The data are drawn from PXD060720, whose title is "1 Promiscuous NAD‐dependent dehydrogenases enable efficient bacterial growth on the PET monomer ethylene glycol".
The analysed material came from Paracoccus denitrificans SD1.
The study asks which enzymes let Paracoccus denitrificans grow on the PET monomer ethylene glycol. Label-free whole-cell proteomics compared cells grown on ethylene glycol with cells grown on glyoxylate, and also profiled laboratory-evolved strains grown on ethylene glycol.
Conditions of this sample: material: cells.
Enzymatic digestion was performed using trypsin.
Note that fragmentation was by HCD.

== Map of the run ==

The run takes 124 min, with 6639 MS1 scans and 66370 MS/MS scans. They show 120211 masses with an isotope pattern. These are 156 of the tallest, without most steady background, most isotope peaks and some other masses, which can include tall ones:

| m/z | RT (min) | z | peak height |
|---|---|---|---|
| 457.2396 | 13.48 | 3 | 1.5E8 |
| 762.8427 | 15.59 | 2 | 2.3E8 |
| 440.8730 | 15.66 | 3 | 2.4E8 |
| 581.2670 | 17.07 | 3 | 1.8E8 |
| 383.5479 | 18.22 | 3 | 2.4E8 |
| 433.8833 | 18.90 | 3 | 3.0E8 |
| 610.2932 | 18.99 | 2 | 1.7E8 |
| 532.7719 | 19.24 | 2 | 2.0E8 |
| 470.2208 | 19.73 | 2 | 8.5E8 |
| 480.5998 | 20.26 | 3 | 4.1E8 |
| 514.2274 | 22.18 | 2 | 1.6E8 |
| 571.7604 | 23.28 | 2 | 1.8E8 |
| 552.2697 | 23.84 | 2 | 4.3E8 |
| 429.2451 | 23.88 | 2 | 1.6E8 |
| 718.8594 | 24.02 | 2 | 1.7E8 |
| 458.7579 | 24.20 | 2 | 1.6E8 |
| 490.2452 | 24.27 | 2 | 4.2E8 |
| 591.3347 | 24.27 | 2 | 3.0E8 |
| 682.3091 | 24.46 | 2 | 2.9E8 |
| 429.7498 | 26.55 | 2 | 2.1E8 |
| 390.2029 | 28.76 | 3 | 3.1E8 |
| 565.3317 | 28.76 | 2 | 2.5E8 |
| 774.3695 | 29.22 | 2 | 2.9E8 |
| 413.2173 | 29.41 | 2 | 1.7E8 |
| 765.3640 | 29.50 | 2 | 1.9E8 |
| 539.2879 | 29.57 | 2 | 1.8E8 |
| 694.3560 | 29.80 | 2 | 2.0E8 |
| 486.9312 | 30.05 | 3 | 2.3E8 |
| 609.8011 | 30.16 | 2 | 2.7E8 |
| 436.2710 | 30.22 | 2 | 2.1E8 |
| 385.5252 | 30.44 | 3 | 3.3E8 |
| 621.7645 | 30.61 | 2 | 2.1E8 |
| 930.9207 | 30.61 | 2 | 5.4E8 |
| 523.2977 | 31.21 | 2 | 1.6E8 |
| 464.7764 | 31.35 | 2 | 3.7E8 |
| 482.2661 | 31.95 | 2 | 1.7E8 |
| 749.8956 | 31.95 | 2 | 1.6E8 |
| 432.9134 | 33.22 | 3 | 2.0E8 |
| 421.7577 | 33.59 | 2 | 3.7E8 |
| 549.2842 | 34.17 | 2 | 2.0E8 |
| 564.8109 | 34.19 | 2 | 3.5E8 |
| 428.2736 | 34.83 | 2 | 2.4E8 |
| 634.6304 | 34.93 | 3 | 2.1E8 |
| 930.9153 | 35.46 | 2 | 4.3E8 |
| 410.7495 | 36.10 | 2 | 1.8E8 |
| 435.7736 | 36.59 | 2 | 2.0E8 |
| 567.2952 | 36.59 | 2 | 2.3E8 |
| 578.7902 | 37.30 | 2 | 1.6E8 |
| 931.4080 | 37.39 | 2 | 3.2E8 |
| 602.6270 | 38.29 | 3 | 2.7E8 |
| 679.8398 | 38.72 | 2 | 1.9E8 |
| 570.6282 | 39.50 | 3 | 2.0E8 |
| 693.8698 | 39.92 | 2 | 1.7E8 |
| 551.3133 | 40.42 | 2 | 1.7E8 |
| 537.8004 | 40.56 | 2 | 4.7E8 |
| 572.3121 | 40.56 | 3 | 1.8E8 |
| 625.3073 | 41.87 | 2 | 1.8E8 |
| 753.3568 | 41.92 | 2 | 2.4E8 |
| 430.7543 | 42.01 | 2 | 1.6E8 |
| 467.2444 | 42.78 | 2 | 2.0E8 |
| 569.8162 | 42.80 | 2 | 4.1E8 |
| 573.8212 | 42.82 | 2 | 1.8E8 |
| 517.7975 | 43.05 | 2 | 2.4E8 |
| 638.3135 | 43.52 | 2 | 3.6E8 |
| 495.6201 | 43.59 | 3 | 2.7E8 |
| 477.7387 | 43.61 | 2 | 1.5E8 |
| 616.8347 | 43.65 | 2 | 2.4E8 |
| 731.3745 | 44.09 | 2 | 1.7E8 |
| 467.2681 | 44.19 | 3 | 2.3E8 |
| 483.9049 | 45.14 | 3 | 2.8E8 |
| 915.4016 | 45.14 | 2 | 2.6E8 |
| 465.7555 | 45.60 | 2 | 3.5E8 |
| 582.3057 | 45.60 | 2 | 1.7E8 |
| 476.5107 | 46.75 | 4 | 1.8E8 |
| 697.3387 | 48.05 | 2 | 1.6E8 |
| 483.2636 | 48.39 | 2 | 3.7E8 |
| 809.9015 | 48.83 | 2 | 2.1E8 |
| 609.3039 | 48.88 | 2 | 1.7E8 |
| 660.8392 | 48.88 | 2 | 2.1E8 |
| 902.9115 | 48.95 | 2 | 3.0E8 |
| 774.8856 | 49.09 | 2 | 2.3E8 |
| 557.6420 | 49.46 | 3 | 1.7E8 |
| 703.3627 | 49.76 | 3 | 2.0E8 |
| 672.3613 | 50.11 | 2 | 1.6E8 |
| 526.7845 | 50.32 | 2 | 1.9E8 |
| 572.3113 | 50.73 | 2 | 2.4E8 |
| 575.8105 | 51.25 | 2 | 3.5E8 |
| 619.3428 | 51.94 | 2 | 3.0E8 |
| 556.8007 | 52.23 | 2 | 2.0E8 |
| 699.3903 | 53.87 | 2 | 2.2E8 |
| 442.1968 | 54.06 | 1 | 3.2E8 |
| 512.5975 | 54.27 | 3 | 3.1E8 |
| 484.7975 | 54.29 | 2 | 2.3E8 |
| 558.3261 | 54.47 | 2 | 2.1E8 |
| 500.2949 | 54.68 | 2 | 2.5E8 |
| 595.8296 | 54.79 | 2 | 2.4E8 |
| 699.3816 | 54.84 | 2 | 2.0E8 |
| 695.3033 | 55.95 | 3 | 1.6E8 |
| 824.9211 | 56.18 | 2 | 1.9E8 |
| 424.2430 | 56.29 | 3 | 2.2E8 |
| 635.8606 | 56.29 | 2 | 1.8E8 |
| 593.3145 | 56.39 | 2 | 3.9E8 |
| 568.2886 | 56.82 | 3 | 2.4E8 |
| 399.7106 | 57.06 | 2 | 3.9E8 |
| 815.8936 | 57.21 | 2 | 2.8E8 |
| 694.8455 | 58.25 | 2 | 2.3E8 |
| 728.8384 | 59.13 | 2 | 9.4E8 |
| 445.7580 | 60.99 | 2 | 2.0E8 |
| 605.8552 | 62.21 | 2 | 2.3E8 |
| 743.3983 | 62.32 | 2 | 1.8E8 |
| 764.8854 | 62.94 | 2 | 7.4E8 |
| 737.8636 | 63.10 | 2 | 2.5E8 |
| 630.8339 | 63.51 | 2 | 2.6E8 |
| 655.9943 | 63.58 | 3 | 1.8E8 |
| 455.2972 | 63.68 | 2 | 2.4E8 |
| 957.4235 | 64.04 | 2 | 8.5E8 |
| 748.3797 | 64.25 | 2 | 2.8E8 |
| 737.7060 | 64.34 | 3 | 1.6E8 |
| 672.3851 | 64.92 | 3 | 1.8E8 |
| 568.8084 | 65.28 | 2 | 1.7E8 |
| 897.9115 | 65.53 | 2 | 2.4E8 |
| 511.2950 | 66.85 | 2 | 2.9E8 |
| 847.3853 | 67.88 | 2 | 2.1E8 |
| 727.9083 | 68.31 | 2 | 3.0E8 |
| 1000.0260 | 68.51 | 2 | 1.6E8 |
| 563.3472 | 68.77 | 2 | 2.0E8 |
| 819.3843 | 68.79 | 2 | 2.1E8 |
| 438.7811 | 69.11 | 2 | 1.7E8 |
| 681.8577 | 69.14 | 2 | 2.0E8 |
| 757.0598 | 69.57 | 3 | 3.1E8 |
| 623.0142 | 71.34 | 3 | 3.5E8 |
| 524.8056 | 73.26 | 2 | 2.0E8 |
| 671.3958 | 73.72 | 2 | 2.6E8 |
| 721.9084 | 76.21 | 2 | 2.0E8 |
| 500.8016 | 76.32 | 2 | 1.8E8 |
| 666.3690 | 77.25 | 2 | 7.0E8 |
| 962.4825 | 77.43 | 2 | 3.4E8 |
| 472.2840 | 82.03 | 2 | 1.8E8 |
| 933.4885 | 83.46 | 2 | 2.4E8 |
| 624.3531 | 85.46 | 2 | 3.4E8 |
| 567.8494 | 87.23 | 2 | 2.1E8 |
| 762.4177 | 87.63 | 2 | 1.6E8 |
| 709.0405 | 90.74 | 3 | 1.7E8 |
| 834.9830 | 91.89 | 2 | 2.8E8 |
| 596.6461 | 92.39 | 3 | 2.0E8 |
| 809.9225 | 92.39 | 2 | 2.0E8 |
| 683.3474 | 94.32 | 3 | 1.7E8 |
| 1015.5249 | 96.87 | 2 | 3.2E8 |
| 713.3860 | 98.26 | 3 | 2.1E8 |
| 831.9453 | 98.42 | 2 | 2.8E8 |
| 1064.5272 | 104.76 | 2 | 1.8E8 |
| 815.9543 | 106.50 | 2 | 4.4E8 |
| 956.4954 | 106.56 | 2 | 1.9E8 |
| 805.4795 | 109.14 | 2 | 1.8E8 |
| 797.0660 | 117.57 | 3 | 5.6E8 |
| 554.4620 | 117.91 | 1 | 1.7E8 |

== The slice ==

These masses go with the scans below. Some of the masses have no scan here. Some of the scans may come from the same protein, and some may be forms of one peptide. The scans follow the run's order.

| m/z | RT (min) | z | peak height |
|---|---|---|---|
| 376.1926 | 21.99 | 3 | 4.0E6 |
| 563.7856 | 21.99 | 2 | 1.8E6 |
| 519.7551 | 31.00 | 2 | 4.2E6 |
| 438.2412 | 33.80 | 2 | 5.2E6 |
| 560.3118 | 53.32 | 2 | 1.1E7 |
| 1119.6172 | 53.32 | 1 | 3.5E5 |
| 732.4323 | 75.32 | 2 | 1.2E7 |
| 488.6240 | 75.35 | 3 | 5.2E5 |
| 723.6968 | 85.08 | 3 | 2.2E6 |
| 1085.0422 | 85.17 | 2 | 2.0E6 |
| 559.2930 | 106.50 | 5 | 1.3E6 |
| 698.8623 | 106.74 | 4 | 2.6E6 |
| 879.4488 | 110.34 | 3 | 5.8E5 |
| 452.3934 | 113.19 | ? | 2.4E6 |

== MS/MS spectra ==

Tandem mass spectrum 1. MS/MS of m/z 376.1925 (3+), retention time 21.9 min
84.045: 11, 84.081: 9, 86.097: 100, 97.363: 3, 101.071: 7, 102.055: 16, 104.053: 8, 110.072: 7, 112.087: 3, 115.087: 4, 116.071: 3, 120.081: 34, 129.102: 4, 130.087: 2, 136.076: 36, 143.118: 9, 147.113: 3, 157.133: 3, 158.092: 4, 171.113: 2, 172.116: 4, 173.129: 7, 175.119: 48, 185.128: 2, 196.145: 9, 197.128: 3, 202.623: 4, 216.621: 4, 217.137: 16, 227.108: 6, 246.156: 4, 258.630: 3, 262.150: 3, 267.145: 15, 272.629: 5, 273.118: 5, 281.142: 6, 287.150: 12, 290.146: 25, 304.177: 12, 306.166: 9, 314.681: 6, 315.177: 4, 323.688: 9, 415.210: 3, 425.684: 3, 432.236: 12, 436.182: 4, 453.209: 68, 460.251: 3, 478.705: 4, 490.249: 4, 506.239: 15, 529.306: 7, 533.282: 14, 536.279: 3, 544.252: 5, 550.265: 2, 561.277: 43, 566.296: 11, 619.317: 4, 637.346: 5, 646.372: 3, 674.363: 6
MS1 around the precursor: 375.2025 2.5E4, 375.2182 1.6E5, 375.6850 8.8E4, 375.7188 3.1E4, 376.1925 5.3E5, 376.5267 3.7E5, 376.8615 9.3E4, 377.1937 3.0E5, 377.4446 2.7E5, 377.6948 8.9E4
Proposed sequence: FRQELYDR [almost certain]
Source protein: Nif-specific regulatory protein (Pden_4127, A1B9J7)
Marked peaks: E-H2O immonium = 84.045 | L/I immonium = 86.097 | Q immonium = 101.071 | E immonium = 102.055 | R-NH3 immonium = 112.087 | F immonium = 120.081 | Y immonium = 136.076 | y1-NH3 = 158.092 | y1 = 175.119 | b3++ = 216.621 | y3++ = 227.108 | b4-NH3++ = 272.629 | y2-NH3 = 273.118 | b4++ = 281.142 | b2-NH3 = 287.150 | y2 = 290.146 | b2 = 304.177 | b3-NH3 = 415.210 | b3 = 432.236 | y3-NH3 = 436.182 | y3 = 453.209 | y7++ = 490.249 | a4 = 533.282 | b4-NH3 = 544.252 | b4 = 561.277 | y4 = 566.296 | b5 = 674.363

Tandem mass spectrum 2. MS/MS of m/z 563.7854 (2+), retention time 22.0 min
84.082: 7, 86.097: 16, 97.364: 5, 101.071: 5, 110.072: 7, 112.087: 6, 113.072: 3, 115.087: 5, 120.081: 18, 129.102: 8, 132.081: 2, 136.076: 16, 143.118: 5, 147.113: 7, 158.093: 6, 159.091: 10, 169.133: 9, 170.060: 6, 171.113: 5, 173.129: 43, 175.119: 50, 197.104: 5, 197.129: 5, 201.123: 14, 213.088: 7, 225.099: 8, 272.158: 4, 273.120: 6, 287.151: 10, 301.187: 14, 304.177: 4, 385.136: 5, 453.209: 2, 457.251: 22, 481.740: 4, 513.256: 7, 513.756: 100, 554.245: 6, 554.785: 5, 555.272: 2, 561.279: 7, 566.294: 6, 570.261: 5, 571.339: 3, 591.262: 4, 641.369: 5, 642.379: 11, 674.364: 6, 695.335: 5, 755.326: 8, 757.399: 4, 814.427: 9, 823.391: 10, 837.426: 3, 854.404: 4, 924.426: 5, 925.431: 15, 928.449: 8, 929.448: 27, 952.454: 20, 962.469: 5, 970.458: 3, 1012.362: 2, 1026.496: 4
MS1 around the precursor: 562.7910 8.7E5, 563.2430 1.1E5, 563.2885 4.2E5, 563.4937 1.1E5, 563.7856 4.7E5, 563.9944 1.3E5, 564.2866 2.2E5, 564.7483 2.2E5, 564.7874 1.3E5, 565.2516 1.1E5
Same neutral mass as scan 1, in a different charge state and at about the same time. Shared peaks include that scan's b2, b4, b5, y1, y3 and y4.
Proposed sequence: FRQELYDR [almost certain]
Source protein: Nif-specific regulatory protein (Pden_4127, A1B9J7)
Marked peaks: L/I immonium = 86.097 | Q immonium = 101.071 | R-NH3 immonium = 112.087 | F immonium = 120.081 | Y immonium = 136.076 | y1-NH3 = 158.093 | y1 = 175.119 | y2-NH3 = 273.120 | b2-NH3 = 287.151 | b2 = 304.177 | y3 = 453.209 | y7-NH3++ = 481.740 | prec-H2O++ = 554.785 | prec-NH3++ = 555.272 | b4 = 561.279 | y4 = 566.294 | b5 = 674.364 | y5 = 695.335 | y6 = 823.391 | b6 = 837.426 | b7 = 952.454 | y7-NH3 = 962.469

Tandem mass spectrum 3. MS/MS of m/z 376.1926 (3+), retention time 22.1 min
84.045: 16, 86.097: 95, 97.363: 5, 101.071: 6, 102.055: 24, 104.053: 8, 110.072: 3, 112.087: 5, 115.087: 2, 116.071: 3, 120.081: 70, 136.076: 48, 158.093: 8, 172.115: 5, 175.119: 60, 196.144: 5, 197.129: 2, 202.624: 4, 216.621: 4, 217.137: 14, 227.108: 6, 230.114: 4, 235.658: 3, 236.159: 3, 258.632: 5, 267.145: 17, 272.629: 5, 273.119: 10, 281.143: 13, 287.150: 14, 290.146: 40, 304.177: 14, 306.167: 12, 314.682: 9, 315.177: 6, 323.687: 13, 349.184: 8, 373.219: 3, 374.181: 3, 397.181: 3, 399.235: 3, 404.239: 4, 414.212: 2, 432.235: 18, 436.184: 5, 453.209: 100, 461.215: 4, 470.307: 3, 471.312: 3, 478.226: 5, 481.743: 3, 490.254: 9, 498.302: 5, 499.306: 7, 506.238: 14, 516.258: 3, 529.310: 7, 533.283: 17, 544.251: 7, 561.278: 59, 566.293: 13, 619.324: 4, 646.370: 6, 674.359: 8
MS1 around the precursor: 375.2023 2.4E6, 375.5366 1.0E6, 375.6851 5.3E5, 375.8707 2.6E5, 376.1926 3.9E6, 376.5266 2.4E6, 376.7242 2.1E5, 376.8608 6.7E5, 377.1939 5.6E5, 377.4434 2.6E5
The same neutral mass as scan 2, at another charge and at about the same time. Recurring here: scan 2's b2, b4, b5, y1, y3 and y4.
Proposed sequence: FRQELYDR [almost certain]
Source protein: Nif-specific regulatory protein (Pden_4127, A1B9J7)
Marked peaks: E-H2O immonium = 84.045 | L/I immonium = 86.097 | Q immonium = 101.071 | E immonium = 102.055 | R-NH3 immonium = 112.087 | F immonium = 120.081 | Y immonium = 136.076 | y1-NH3 = 158.093 | y1 = 175.119 | b3++ = 216.621 | y3++ = 227.108 | b4-NH3++ = 272.629 | y2-NH3 = 273.119 | b4++ = 281.143 | b2-NH3 = 287.150 | y2 = 290.146 | b2 = 304.177 | a3 = 404.239 | internal RQE = 414.212 | b3 = 432.235 | y3-NH3 = 436.184 | y3 = 453.209 | y7-NH3++ = 481.743 | y7++ = 490.254 | a4 = 533.283 | b4-NH3 = 544.251 | b4 = 561.278 | y4 = 566.293 | a5 = 646.370 | b5 = 674.359

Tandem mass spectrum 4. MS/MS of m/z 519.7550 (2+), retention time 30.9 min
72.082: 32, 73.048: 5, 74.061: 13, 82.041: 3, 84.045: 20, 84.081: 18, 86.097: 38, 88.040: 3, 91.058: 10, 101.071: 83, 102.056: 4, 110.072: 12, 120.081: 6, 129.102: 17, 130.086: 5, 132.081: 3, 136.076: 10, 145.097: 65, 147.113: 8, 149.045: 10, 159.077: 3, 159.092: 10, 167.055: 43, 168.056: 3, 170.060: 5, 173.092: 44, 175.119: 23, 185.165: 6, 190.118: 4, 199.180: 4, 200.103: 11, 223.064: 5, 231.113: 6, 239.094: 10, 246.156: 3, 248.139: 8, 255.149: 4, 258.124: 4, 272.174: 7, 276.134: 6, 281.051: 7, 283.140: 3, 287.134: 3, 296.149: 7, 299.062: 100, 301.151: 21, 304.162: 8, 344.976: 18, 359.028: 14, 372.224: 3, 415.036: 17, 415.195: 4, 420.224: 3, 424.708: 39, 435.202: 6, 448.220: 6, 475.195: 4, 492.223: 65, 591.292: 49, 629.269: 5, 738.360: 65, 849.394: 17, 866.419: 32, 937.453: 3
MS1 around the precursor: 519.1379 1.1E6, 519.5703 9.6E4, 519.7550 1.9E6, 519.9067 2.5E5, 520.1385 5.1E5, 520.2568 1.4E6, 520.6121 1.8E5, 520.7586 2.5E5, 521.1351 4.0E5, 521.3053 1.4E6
Proposed sequence: TAQFVGMER [almost certain]
Source protein: Nif-specific regulatory protein (Pden_4127, A1B9J7)
Marked peaks: V immonium = 72.082 | a1 = 74.061 | E-H2O immonium = 84.045 | Q immonium = 101.071 | E immonium = 102.056 | F immonium = 120.081 | a2 = 145.097 | b2 = 173.092 | y1 = 175.119 | internal AQ = 200.103 | internal QF-CO = 248.139 | internal QF = 276.134 | b3-H2O = 283.140 | y2-NH3 = 287.134 | y5++ = 296.149 | b3 = 301.151 | y2 = 304.162 | a4 = 420.224 | y7-H2O++ = 424.708 | y3 = 435.202 | b4 = 448.220 | y4-NH3 = 475.195 | y4 = 492.223 | y5 = 591.292 | y6 = 738.360 | y7-NH3 = 849.394 | y7 = 866.419 | y8 = 937.453

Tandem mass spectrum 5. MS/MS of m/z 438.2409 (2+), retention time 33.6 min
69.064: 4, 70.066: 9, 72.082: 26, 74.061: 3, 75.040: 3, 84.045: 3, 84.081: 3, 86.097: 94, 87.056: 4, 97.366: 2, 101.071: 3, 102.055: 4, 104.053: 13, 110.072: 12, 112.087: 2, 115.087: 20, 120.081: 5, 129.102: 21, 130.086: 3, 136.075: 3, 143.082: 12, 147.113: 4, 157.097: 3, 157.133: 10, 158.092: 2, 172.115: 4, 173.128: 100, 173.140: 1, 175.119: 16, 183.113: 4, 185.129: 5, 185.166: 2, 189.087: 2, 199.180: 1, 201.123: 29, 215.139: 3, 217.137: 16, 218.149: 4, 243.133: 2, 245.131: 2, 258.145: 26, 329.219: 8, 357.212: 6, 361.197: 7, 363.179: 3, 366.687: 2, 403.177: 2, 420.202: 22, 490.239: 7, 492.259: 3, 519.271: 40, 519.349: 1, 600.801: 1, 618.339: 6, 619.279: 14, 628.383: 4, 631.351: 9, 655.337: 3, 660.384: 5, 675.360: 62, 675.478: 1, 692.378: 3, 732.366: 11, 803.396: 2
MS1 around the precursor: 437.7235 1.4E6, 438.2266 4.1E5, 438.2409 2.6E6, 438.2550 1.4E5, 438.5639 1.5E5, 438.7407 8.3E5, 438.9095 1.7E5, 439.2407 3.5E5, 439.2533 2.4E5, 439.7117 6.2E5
Proposed sequence: SLGVVGGMR [almost certain]
Source protein: Nif-specific regulatory protein (Pden_4127, A1B9J7)
Marked peaks: V immonium = 72.082 | L/I immonium = 86.097 | M immonium = 104.053 | R-NH3 immonium = 112.087 | internal GV-CO = 129.102 | internal GV = 157.097 | y1-NH3 = 158.092 | a2 = 173.128 | y1 = 175.119 | b2-H2O = 183.113 | b2 = 201.123 | b3 = 258.145 | a4 = 329.219 | b4 = 357.212 | y3 = 363.179 | y4-NH3 = 403.177 | y4 = 420.202 | y5 = 519.271 | y6 = 618.339 | y7 = 675.360

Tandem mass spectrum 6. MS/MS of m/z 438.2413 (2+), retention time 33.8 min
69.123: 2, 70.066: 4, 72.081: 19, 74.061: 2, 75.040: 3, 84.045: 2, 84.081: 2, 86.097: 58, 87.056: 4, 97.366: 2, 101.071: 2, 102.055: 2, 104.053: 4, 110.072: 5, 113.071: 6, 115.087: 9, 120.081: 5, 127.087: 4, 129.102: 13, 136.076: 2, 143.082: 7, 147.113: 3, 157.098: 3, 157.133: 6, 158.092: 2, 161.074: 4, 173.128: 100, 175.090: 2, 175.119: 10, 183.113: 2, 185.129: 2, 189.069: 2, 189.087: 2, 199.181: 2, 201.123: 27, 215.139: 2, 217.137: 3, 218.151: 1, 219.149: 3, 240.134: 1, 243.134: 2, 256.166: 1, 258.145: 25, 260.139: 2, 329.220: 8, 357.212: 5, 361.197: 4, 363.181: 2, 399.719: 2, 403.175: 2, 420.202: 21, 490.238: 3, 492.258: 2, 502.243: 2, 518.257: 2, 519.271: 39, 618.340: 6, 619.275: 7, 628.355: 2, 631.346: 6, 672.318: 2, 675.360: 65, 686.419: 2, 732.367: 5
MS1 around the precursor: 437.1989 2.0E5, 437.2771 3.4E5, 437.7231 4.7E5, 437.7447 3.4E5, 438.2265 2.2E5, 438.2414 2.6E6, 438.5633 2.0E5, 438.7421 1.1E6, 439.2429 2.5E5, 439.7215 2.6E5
Same precursor as scan 5 and at about the same time. The peaks in common include scan 5's b3, b4, y1, y3, y4, y5, y6 and y7.
Proposed sequence: SLGVVGGMR [almost certain]
Source protein: Nif-specific regulatory protein (Pden_4127, A1B9J7)
Marked peaks: V immonium = 72.081 | L/I immonium = 86.097 | M immonium = 104.053 | internal GV-CO = 129.102 | internal GV = 157.098 | y1-NH3 = 158.092 | internal GM-CO = 161.074 | a2 = 173.128 | y1 = 175.119 | b2-H2O = 183.113 | internal GM = 189.069 | b2 = 201.123 | b3-H2O = 240.134 | internal GVV = 256.166 | b3 = 258.145 | y5++ = 260.139 | a4 = 329.220 | b4 = 357.212 | y3 = 363.181 | y4-NH3 = 403.175 | y4 = 420.202 | y5-NH3 = 502.243 | y5 = 519.271 | y6 = 618.340 | y7 = 675.360

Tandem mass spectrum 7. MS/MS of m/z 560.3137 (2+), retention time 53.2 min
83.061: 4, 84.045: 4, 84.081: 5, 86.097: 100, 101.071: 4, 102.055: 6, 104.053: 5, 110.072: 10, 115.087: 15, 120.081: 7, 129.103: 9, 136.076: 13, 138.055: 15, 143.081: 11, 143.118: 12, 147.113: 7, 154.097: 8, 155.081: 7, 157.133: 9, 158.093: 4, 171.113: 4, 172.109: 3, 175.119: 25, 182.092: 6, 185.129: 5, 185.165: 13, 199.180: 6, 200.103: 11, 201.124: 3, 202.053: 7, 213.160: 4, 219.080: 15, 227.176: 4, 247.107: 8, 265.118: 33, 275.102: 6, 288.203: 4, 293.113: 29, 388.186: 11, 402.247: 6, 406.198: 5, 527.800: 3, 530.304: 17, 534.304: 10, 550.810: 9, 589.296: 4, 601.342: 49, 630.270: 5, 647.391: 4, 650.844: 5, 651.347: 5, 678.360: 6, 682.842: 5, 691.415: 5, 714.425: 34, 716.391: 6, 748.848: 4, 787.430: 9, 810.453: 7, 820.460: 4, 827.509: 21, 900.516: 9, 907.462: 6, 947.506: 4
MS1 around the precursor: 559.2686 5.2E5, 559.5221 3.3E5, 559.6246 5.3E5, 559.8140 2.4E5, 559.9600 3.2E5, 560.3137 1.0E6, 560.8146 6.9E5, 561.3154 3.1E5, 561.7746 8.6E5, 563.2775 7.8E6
Proposed sequence: EYLLAQINR [almost certain]
Source protein: Nif-specific regulatory protein (Pden_4127, A1B9J7)
Marked peaks: E-H2O immonium = 84.045 | L/I immonium = 86.097 | Q immonium = 101.071 | a1 = 102.055 | Y immonium = 136.076 | internal LA-CO = 157.133 | y1-NH3 = 158.093 | internal AQ-CO = 172.109 | y1 = 175.119 | internal LA = 185.129 | internal LL-CO = 199.180 | internal AQ = 200.103 | internal LL = 227.176 | a2 = 265.118 | b2-H2O = 275.102 | b2 = 293.113 | b3-H2O = 388.186 | y3 = 402.247 | b3 = 406.198 | y4 = 530.304 | y5 = 601.342 | y6 = 714.425 | y7 = 827.509

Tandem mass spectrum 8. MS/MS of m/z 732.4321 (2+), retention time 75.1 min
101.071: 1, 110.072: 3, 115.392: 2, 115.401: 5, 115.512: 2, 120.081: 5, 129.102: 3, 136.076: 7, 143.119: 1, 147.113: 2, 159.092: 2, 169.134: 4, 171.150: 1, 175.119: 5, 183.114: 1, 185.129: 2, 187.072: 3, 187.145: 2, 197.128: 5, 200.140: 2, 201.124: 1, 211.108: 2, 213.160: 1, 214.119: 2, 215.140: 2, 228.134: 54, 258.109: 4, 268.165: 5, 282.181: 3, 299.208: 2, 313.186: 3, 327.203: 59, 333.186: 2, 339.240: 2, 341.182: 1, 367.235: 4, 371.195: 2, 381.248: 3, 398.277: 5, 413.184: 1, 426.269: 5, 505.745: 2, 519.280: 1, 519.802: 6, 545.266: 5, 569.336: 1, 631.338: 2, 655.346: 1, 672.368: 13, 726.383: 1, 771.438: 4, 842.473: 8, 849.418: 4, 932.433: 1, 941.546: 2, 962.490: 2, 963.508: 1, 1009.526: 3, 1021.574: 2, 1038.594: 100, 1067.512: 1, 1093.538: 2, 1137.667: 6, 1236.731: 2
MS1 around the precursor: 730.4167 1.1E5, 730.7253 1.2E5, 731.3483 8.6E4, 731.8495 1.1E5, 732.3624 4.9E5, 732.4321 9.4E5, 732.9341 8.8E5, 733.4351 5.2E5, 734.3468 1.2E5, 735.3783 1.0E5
Proposed sequence: LNVVPVAVPSLAER [almost certain]
Source protein: Nif-specific regulatory protein (Pden_4127, A1B9J7)
Marked peaks: internal VP-CO = 169.134 | y1 = 175.119 | internal SL-H2O = 183.114 | internal LA = 185.129 | internal VP = 197.128 | a2 = 200.140 | internal SL = 201.124 | b2-NH3 = 211.108 | internal NV = 214.119 | b2 = 228.134 | internal PVA = 268.165 | a3 = 299.208 | internal NVV = 313.186 | b3 = 327.203 | internal VPVA = 367.235 | a4 = 398.277 | b4 = 426.269 | y10++ = 519.802 | y11++ = 569.336 | y6-NH3 = 655.346 | y6 = 672.368 | y7 = 771.438 | y8 = 842.473 | y9 = 941.546 | y10-NH3 = 1021.574 | y10 = 1038.594 | y11 = 1137.667 | y12 = 1236.731

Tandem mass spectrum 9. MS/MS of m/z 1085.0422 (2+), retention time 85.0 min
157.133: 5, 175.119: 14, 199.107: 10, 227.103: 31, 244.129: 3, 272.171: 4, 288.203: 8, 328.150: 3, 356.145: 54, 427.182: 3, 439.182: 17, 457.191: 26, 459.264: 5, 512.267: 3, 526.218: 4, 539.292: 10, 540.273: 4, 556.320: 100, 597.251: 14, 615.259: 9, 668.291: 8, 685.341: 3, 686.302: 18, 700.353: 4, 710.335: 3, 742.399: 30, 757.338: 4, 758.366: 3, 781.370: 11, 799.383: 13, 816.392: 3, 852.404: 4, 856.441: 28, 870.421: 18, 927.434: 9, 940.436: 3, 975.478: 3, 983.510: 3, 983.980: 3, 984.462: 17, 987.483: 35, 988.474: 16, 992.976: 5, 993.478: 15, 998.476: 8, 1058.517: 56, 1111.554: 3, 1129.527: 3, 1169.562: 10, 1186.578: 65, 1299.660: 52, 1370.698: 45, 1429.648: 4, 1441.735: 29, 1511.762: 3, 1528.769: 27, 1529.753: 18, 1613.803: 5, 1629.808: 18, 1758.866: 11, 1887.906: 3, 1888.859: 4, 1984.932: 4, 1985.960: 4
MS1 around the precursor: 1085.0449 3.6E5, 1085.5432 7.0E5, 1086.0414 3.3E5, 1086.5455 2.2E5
Proposed sequence: ALPEETSAALQAMNWPGNIR [almost certain]
Source protein: Nif-specific regulatory protein (Pden_4127, A1B9J7)
Marked peaks: a2 = 157.133 | y1 = 175.119 | internal PE-CO = 199.107 | internal PE = 227.103 | y2 = 288.203 | internal PEE = 356.145 | internal PEET = 457.191 | y4 = 459.264 | y5-NH3 = 539.292 | y5 = 556.320 | internal PEETSA = 615.259 | b7-H2O = 710.335 | y6 = 742.399 | b8-H2O = 781.370 | b8 = 799.383 | b9-H2O = 852.404 | y7 = 856.441 | b9 = 870.421 | b10 = 983.510 | y18-H2O++ = 983.980 | y18-NH3++ = 984.462 | y8 = 987.483 | y18++ = 992.976 | y9 = 1058.517 | b11 = 1111.554 | y10-NH3 = 1169.562 | y10 = 1186.578 | y11 = 1299.660 | y12 = 1370.698 | y13 = 1441.735 | y14 = 1528.769 | y15 = 1629.808 | y16 = 1758.866 | y17 = 1887.906

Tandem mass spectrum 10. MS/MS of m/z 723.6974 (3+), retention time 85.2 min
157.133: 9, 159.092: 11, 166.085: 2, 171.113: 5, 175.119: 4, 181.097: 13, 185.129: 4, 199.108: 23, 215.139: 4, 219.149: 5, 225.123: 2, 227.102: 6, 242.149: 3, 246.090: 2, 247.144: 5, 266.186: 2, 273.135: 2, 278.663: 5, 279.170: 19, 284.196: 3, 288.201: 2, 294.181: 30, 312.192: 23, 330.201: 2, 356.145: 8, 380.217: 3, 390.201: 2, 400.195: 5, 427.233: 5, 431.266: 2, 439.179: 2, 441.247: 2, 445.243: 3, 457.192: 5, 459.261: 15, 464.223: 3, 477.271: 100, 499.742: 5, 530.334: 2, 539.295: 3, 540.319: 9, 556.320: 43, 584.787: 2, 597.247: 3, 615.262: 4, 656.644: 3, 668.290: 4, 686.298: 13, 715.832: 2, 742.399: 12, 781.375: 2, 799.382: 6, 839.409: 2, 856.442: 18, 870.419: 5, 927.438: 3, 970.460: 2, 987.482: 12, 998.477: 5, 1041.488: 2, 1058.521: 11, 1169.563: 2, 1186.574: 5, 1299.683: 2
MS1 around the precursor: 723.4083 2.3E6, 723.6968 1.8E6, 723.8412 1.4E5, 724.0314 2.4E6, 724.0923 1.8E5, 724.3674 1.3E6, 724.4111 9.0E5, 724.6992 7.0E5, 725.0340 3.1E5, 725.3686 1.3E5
Same neutral mass as scan 9, in a different charge state and at about the same time. The peaks in common include that scan's y1, y2, y5, y6, y7, y8, y9 and y10.
Proposed sequence: ALPEETSAALQAMNWPGNIR [almost certain]
Source protein: Nif-specific regulatory protein (Pden_4127, A1B9J7)
Marked peaks: a2 = 157.133 | W immonium = 159.092 | y1 = 175.119 | b2 = 185.129 | y5++ = 278.663 | y2 = 288.201 | internal PEE = 356.145 | internal PEET = 457.192 | y5-NH3 = 539.295 | y5 = 556.320 | internal PEETSA = 615.262 | y6 = 742.399 | b8-H2O = 781.375 | b8 = 799.382 | y7-NH3 = 839.409 | y7 = 856.442 | b9 = 870.419 | y8-NH3 = 970.460 | y8 = 987.482 | y9-NH3 = 1041.488 | y9 = 1058.521 | y10 = 1186.574

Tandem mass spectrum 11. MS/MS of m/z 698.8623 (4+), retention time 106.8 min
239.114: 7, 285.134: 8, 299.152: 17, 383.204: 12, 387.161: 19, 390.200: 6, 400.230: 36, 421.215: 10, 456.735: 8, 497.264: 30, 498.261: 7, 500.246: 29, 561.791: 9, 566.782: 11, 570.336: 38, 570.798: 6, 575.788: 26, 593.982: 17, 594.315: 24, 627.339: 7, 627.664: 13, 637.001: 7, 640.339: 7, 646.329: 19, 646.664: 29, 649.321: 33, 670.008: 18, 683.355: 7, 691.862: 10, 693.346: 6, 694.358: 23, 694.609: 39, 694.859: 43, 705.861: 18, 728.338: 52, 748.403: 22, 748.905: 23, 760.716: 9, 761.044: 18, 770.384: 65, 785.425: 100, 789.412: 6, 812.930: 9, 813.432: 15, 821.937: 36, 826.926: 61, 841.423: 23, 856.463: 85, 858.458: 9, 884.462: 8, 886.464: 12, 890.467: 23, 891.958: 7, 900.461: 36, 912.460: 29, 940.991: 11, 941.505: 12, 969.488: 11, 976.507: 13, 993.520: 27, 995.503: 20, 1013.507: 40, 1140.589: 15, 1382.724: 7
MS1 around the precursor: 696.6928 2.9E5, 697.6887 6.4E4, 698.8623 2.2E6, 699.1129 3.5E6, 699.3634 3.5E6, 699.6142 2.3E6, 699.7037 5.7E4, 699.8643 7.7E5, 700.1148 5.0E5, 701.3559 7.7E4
Proposed sequence: RDDIPMLATHFIELFHASQGLPQR [almost certain]
Source protein: Nif-specific regulatory protein (Pden_4127, A1B9J7)
Marked peaks: internal TH = 239.114 | internal HF = 285.134 | b5++ = 299.152 | y3-NH3 = 383.204 | b3 = 387.161 | internal FIE = 390.200 | y3 = 400.230 | b7++ = 421.215 | b8++ = 456.735 | y9++ = 497.264 | b4 = 500.246 | y10-H2O++ = 561.791 | b10-H2O++ = 566.782 | y5 = 570.336 | y10++ = 570.798 | b10++ = 575.788 | y15+++ = 593.982 | y15+++ iso1 = 594.315 | y11++ = 627.339 | y16+++ = 627.664 | b16+++ = 646.329 | b16+++ iso1 = 646.664 | b11++ = 649.321 | b17+++ = 670.008 | y12++ = 691.862 | prec-H2O++++ = 694.358 | prec-NH3++++ = 694.609 | prec-NH3++++ iso1 = 694.859 | b12++ = 705.861 | b6 = 728.338 | y13++ = 748.403 | y13++ iso1 = 748.905 | b20+++ = 760.716 | b20+++ iso1 = 761.044 | b13++ = 770.384 | y7 = 785.425 | y14-H2O++ = 812.930 | y14-NH3++ = 813.432 | y14++ = 821.937 | b14++ = 826.926 | b7 = 841.423 | y8 = 856.463 | a8 = 884.462 | y15++ = 890.467 | b15++ = 900.461 | b8 = 912.460 | y16++ = 940.991 | y17++ = 976.507 | y9 = 993.520 | b9-H2O = 995.503 | b9 = 1013.507 | y10 = 1140.589 | y12 = 1382.724

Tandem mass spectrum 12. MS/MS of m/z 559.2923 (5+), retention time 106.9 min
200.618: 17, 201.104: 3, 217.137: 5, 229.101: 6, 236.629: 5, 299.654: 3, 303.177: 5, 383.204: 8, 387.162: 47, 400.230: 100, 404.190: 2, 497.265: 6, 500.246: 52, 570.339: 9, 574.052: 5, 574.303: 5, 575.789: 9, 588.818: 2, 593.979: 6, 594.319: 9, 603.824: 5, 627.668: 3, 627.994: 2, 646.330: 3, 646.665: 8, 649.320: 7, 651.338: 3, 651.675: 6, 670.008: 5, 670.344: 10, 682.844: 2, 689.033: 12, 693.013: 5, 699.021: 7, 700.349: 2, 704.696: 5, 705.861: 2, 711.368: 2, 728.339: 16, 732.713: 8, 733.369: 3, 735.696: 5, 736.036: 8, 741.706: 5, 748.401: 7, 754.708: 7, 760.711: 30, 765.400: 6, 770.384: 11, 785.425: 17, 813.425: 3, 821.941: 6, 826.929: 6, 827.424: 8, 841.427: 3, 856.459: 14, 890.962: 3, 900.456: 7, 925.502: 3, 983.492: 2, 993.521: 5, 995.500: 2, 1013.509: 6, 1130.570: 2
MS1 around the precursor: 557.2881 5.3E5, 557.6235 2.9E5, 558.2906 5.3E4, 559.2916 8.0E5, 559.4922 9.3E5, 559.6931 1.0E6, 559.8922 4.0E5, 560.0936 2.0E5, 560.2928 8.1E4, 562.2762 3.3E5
Same neutral mass as scan 11, in a different charge state and at about the same time. Recurring here: scan 11's y7, y8, y9, y9++, y13++, y14++, y15+++ and y16+++.
Proposed sequence: RDDIPMLATHFIELFHASQGLPQR [almost certain]
Source protein: Nif-specific regulatory protein (Pden_4127, A1B9J7)
Marked peaks: y3++ = 200.618 | internal PM-CO = 201.104 | internal PM = 229.101 | y2 = 303.177 | y3-NH3 = 383.204 | b3 = 387.162 | y3 = 400.230 | y9++ = 497.265 | b4 = 500.246 | y5 = 570.339 | b10++ = 575.789 | y15+++ = 593.979 | y15+++ iso1 = 594.319 | y16+++ = 627.668 | b16+++ = 646.330 | b11++ = 649.320 | y17+++ = 651.338 | y17+++ iso1 = 651.675 | b17+++ = 670.008 | b17+++ iso1 = 670.344 | y18+++ = 689.033 | b18+++ = 699.021 | a6 = 700.349 | b12++ = 705.861 | b6 = 728.339 | y19+++ = 732.713 | b19+++ = 741.706 | y13++ = 748.401 | b20+++ = 760.711 | b13++ = 770.384 | y7 = 785.425 | y14-NH3++ = 813.425 | y14++ = 821.941 | b14++ = 826.929 | b14++ iso1 = 827.424 | b7 = 841.427 | y8 = 856.459 | b15++ = 900.456 | y9 = 993.521 | b9-H2O = 995.500 | b9 = 1013.509

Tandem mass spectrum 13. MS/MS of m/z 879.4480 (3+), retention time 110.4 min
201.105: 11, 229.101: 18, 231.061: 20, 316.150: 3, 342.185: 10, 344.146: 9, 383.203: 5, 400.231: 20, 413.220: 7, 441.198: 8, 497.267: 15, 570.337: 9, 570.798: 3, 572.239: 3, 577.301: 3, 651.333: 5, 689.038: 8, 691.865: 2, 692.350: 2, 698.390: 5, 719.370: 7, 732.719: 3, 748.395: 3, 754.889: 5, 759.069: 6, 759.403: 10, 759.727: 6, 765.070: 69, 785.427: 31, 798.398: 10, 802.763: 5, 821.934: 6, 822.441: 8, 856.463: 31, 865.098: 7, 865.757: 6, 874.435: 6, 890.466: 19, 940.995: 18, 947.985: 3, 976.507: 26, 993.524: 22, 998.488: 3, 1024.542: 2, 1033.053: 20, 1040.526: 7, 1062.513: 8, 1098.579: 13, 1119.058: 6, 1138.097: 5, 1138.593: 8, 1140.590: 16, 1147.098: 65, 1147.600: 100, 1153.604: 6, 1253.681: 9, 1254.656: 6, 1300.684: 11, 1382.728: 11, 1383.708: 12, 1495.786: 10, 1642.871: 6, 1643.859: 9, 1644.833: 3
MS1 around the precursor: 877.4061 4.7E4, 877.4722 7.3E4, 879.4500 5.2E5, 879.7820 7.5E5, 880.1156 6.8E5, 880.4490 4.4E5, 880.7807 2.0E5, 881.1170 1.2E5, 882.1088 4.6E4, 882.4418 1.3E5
Compared with scan 11, the neutral mass is about 156.10 Da lighter. Shared peaks include that scan's y10++, y12, y12++, y13++, y14++, y15++, y16++ and y17++. Moved by the same mass: scan 11's b3 to 231.061 (b2 here), b4 to 344.146 (b3 here), b6 to 572.239 (b5 here).
Proposed sequence: DDIPMLATHFIELFHASQGLPQR [almost certain]
Source protein: Nif-specific regulatory protein (Pden_4127, A1B9J7)
Marked peaks: internal PM-CO = 201.105 | internal PM = 229.101 | b2 = 231.061 | a3 = 316.150 | internal IPM = 342.185 | b3 = 344.146 | y3-NH3 = 383.203 | y3 = 400.231 | internal PMLA = 413.220 | b4 = 441.198 | y9++ = 497.267 | y5 = 570.337 | y10++ = 570.798 | b5 = 572.239 | internal PMLATH = 651.333 | y12++ = 691.865 | y6 = 698.390 | y13++ = 748.395 | y20+++ = 765.070 | y7 = 785.427 | y21+++ = 802.763 | y14++ = 821.934 | y14++ iso1 = 822.441 | y8 = 856.463 | y15++ = 890.466 | y16++ = 940.995 | y17++ = 976.507 | y9 = 993.524 | y18-NH3++ = 1024.542 | y18++ = 1033.053 | b19++ = 1062.513 | y19++ = 1098.579 | b20++ = 1119.058 | y20-H2O++ = 1138.097 | y20-NH3++ = 1138.593 | y10 = 1140.590 | y20++ = 1147.098 | y20++ iso1 = 1147.600 | y11 = 1253.681 | y12 = 1382.728 | y13 = 1495.786 | y14 = 1642.871

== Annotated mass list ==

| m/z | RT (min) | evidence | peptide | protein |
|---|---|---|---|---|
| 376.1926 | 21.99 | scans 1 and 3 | FRQELYDR | Nif-specific regulatory protein (A1B9J7) |
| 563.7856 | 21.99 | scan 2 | FRQELYDR | Nif-specific regulatory protein (A1B9J7) |
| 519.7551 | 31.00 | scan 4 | TAQFVGMER | Nif-specific regulatory protein (A1B9J7) |
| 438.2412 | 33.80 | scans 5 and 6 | SLGVVGGMR | Nif-specific regulatory protein (A1B9J7) |
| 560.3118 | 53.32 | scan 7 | EYLLAQINR | Nif-specific regulatory protein (A1B9J7) |
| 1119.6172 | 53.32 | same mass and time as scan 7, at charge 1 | EYLLAQINR | Nif-specific regulatory protein (A1B9J7) |
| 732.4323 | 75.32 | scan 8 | LNVVPVAVPSLAER | Nif-specific regulatory protein (A1B9J7) |
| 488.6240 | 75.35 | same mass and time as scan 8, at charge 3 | LNVVPVAVPSLAER | Nif-specific regulatory protein (A1B9J7) |
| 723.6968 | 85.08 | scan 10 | ALPEETSAALQAMNWPGNIR | Nif-specific regulatory protein (A1B9J7) |
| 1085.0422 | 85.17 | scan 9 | ALPEETSAALQAMNWPGNIR | Nif-specific regulatory protein (A1B9J7) |
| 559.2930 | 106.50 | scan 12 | RDDIPMLATHFIELFHASQGLPQR | Nif-specific regulatory protein (A1B9J7) |
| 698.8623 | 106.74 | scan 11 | RDDIPMLATHFIELFHASQGLPQR | Nif-specific regulatory protein (A1B9J7) |
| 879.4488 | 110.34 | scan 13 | DDIPMLATHFIELFHASQGLPQR | Nif-specific regulatory protein (A1B9J7) |
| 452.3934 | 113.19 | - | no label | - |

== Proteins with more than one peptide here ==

- Scans 1, 2, 3, 4, 5, 6, 7, 8, 9, 10, 11, 12 and 13: 8 peptides of Nif-specific regulatory protein (Pden_4127, A1B9J7). These scans cover residues 290-355, 413-421, 429-437 and 446-454 of its 462 residues.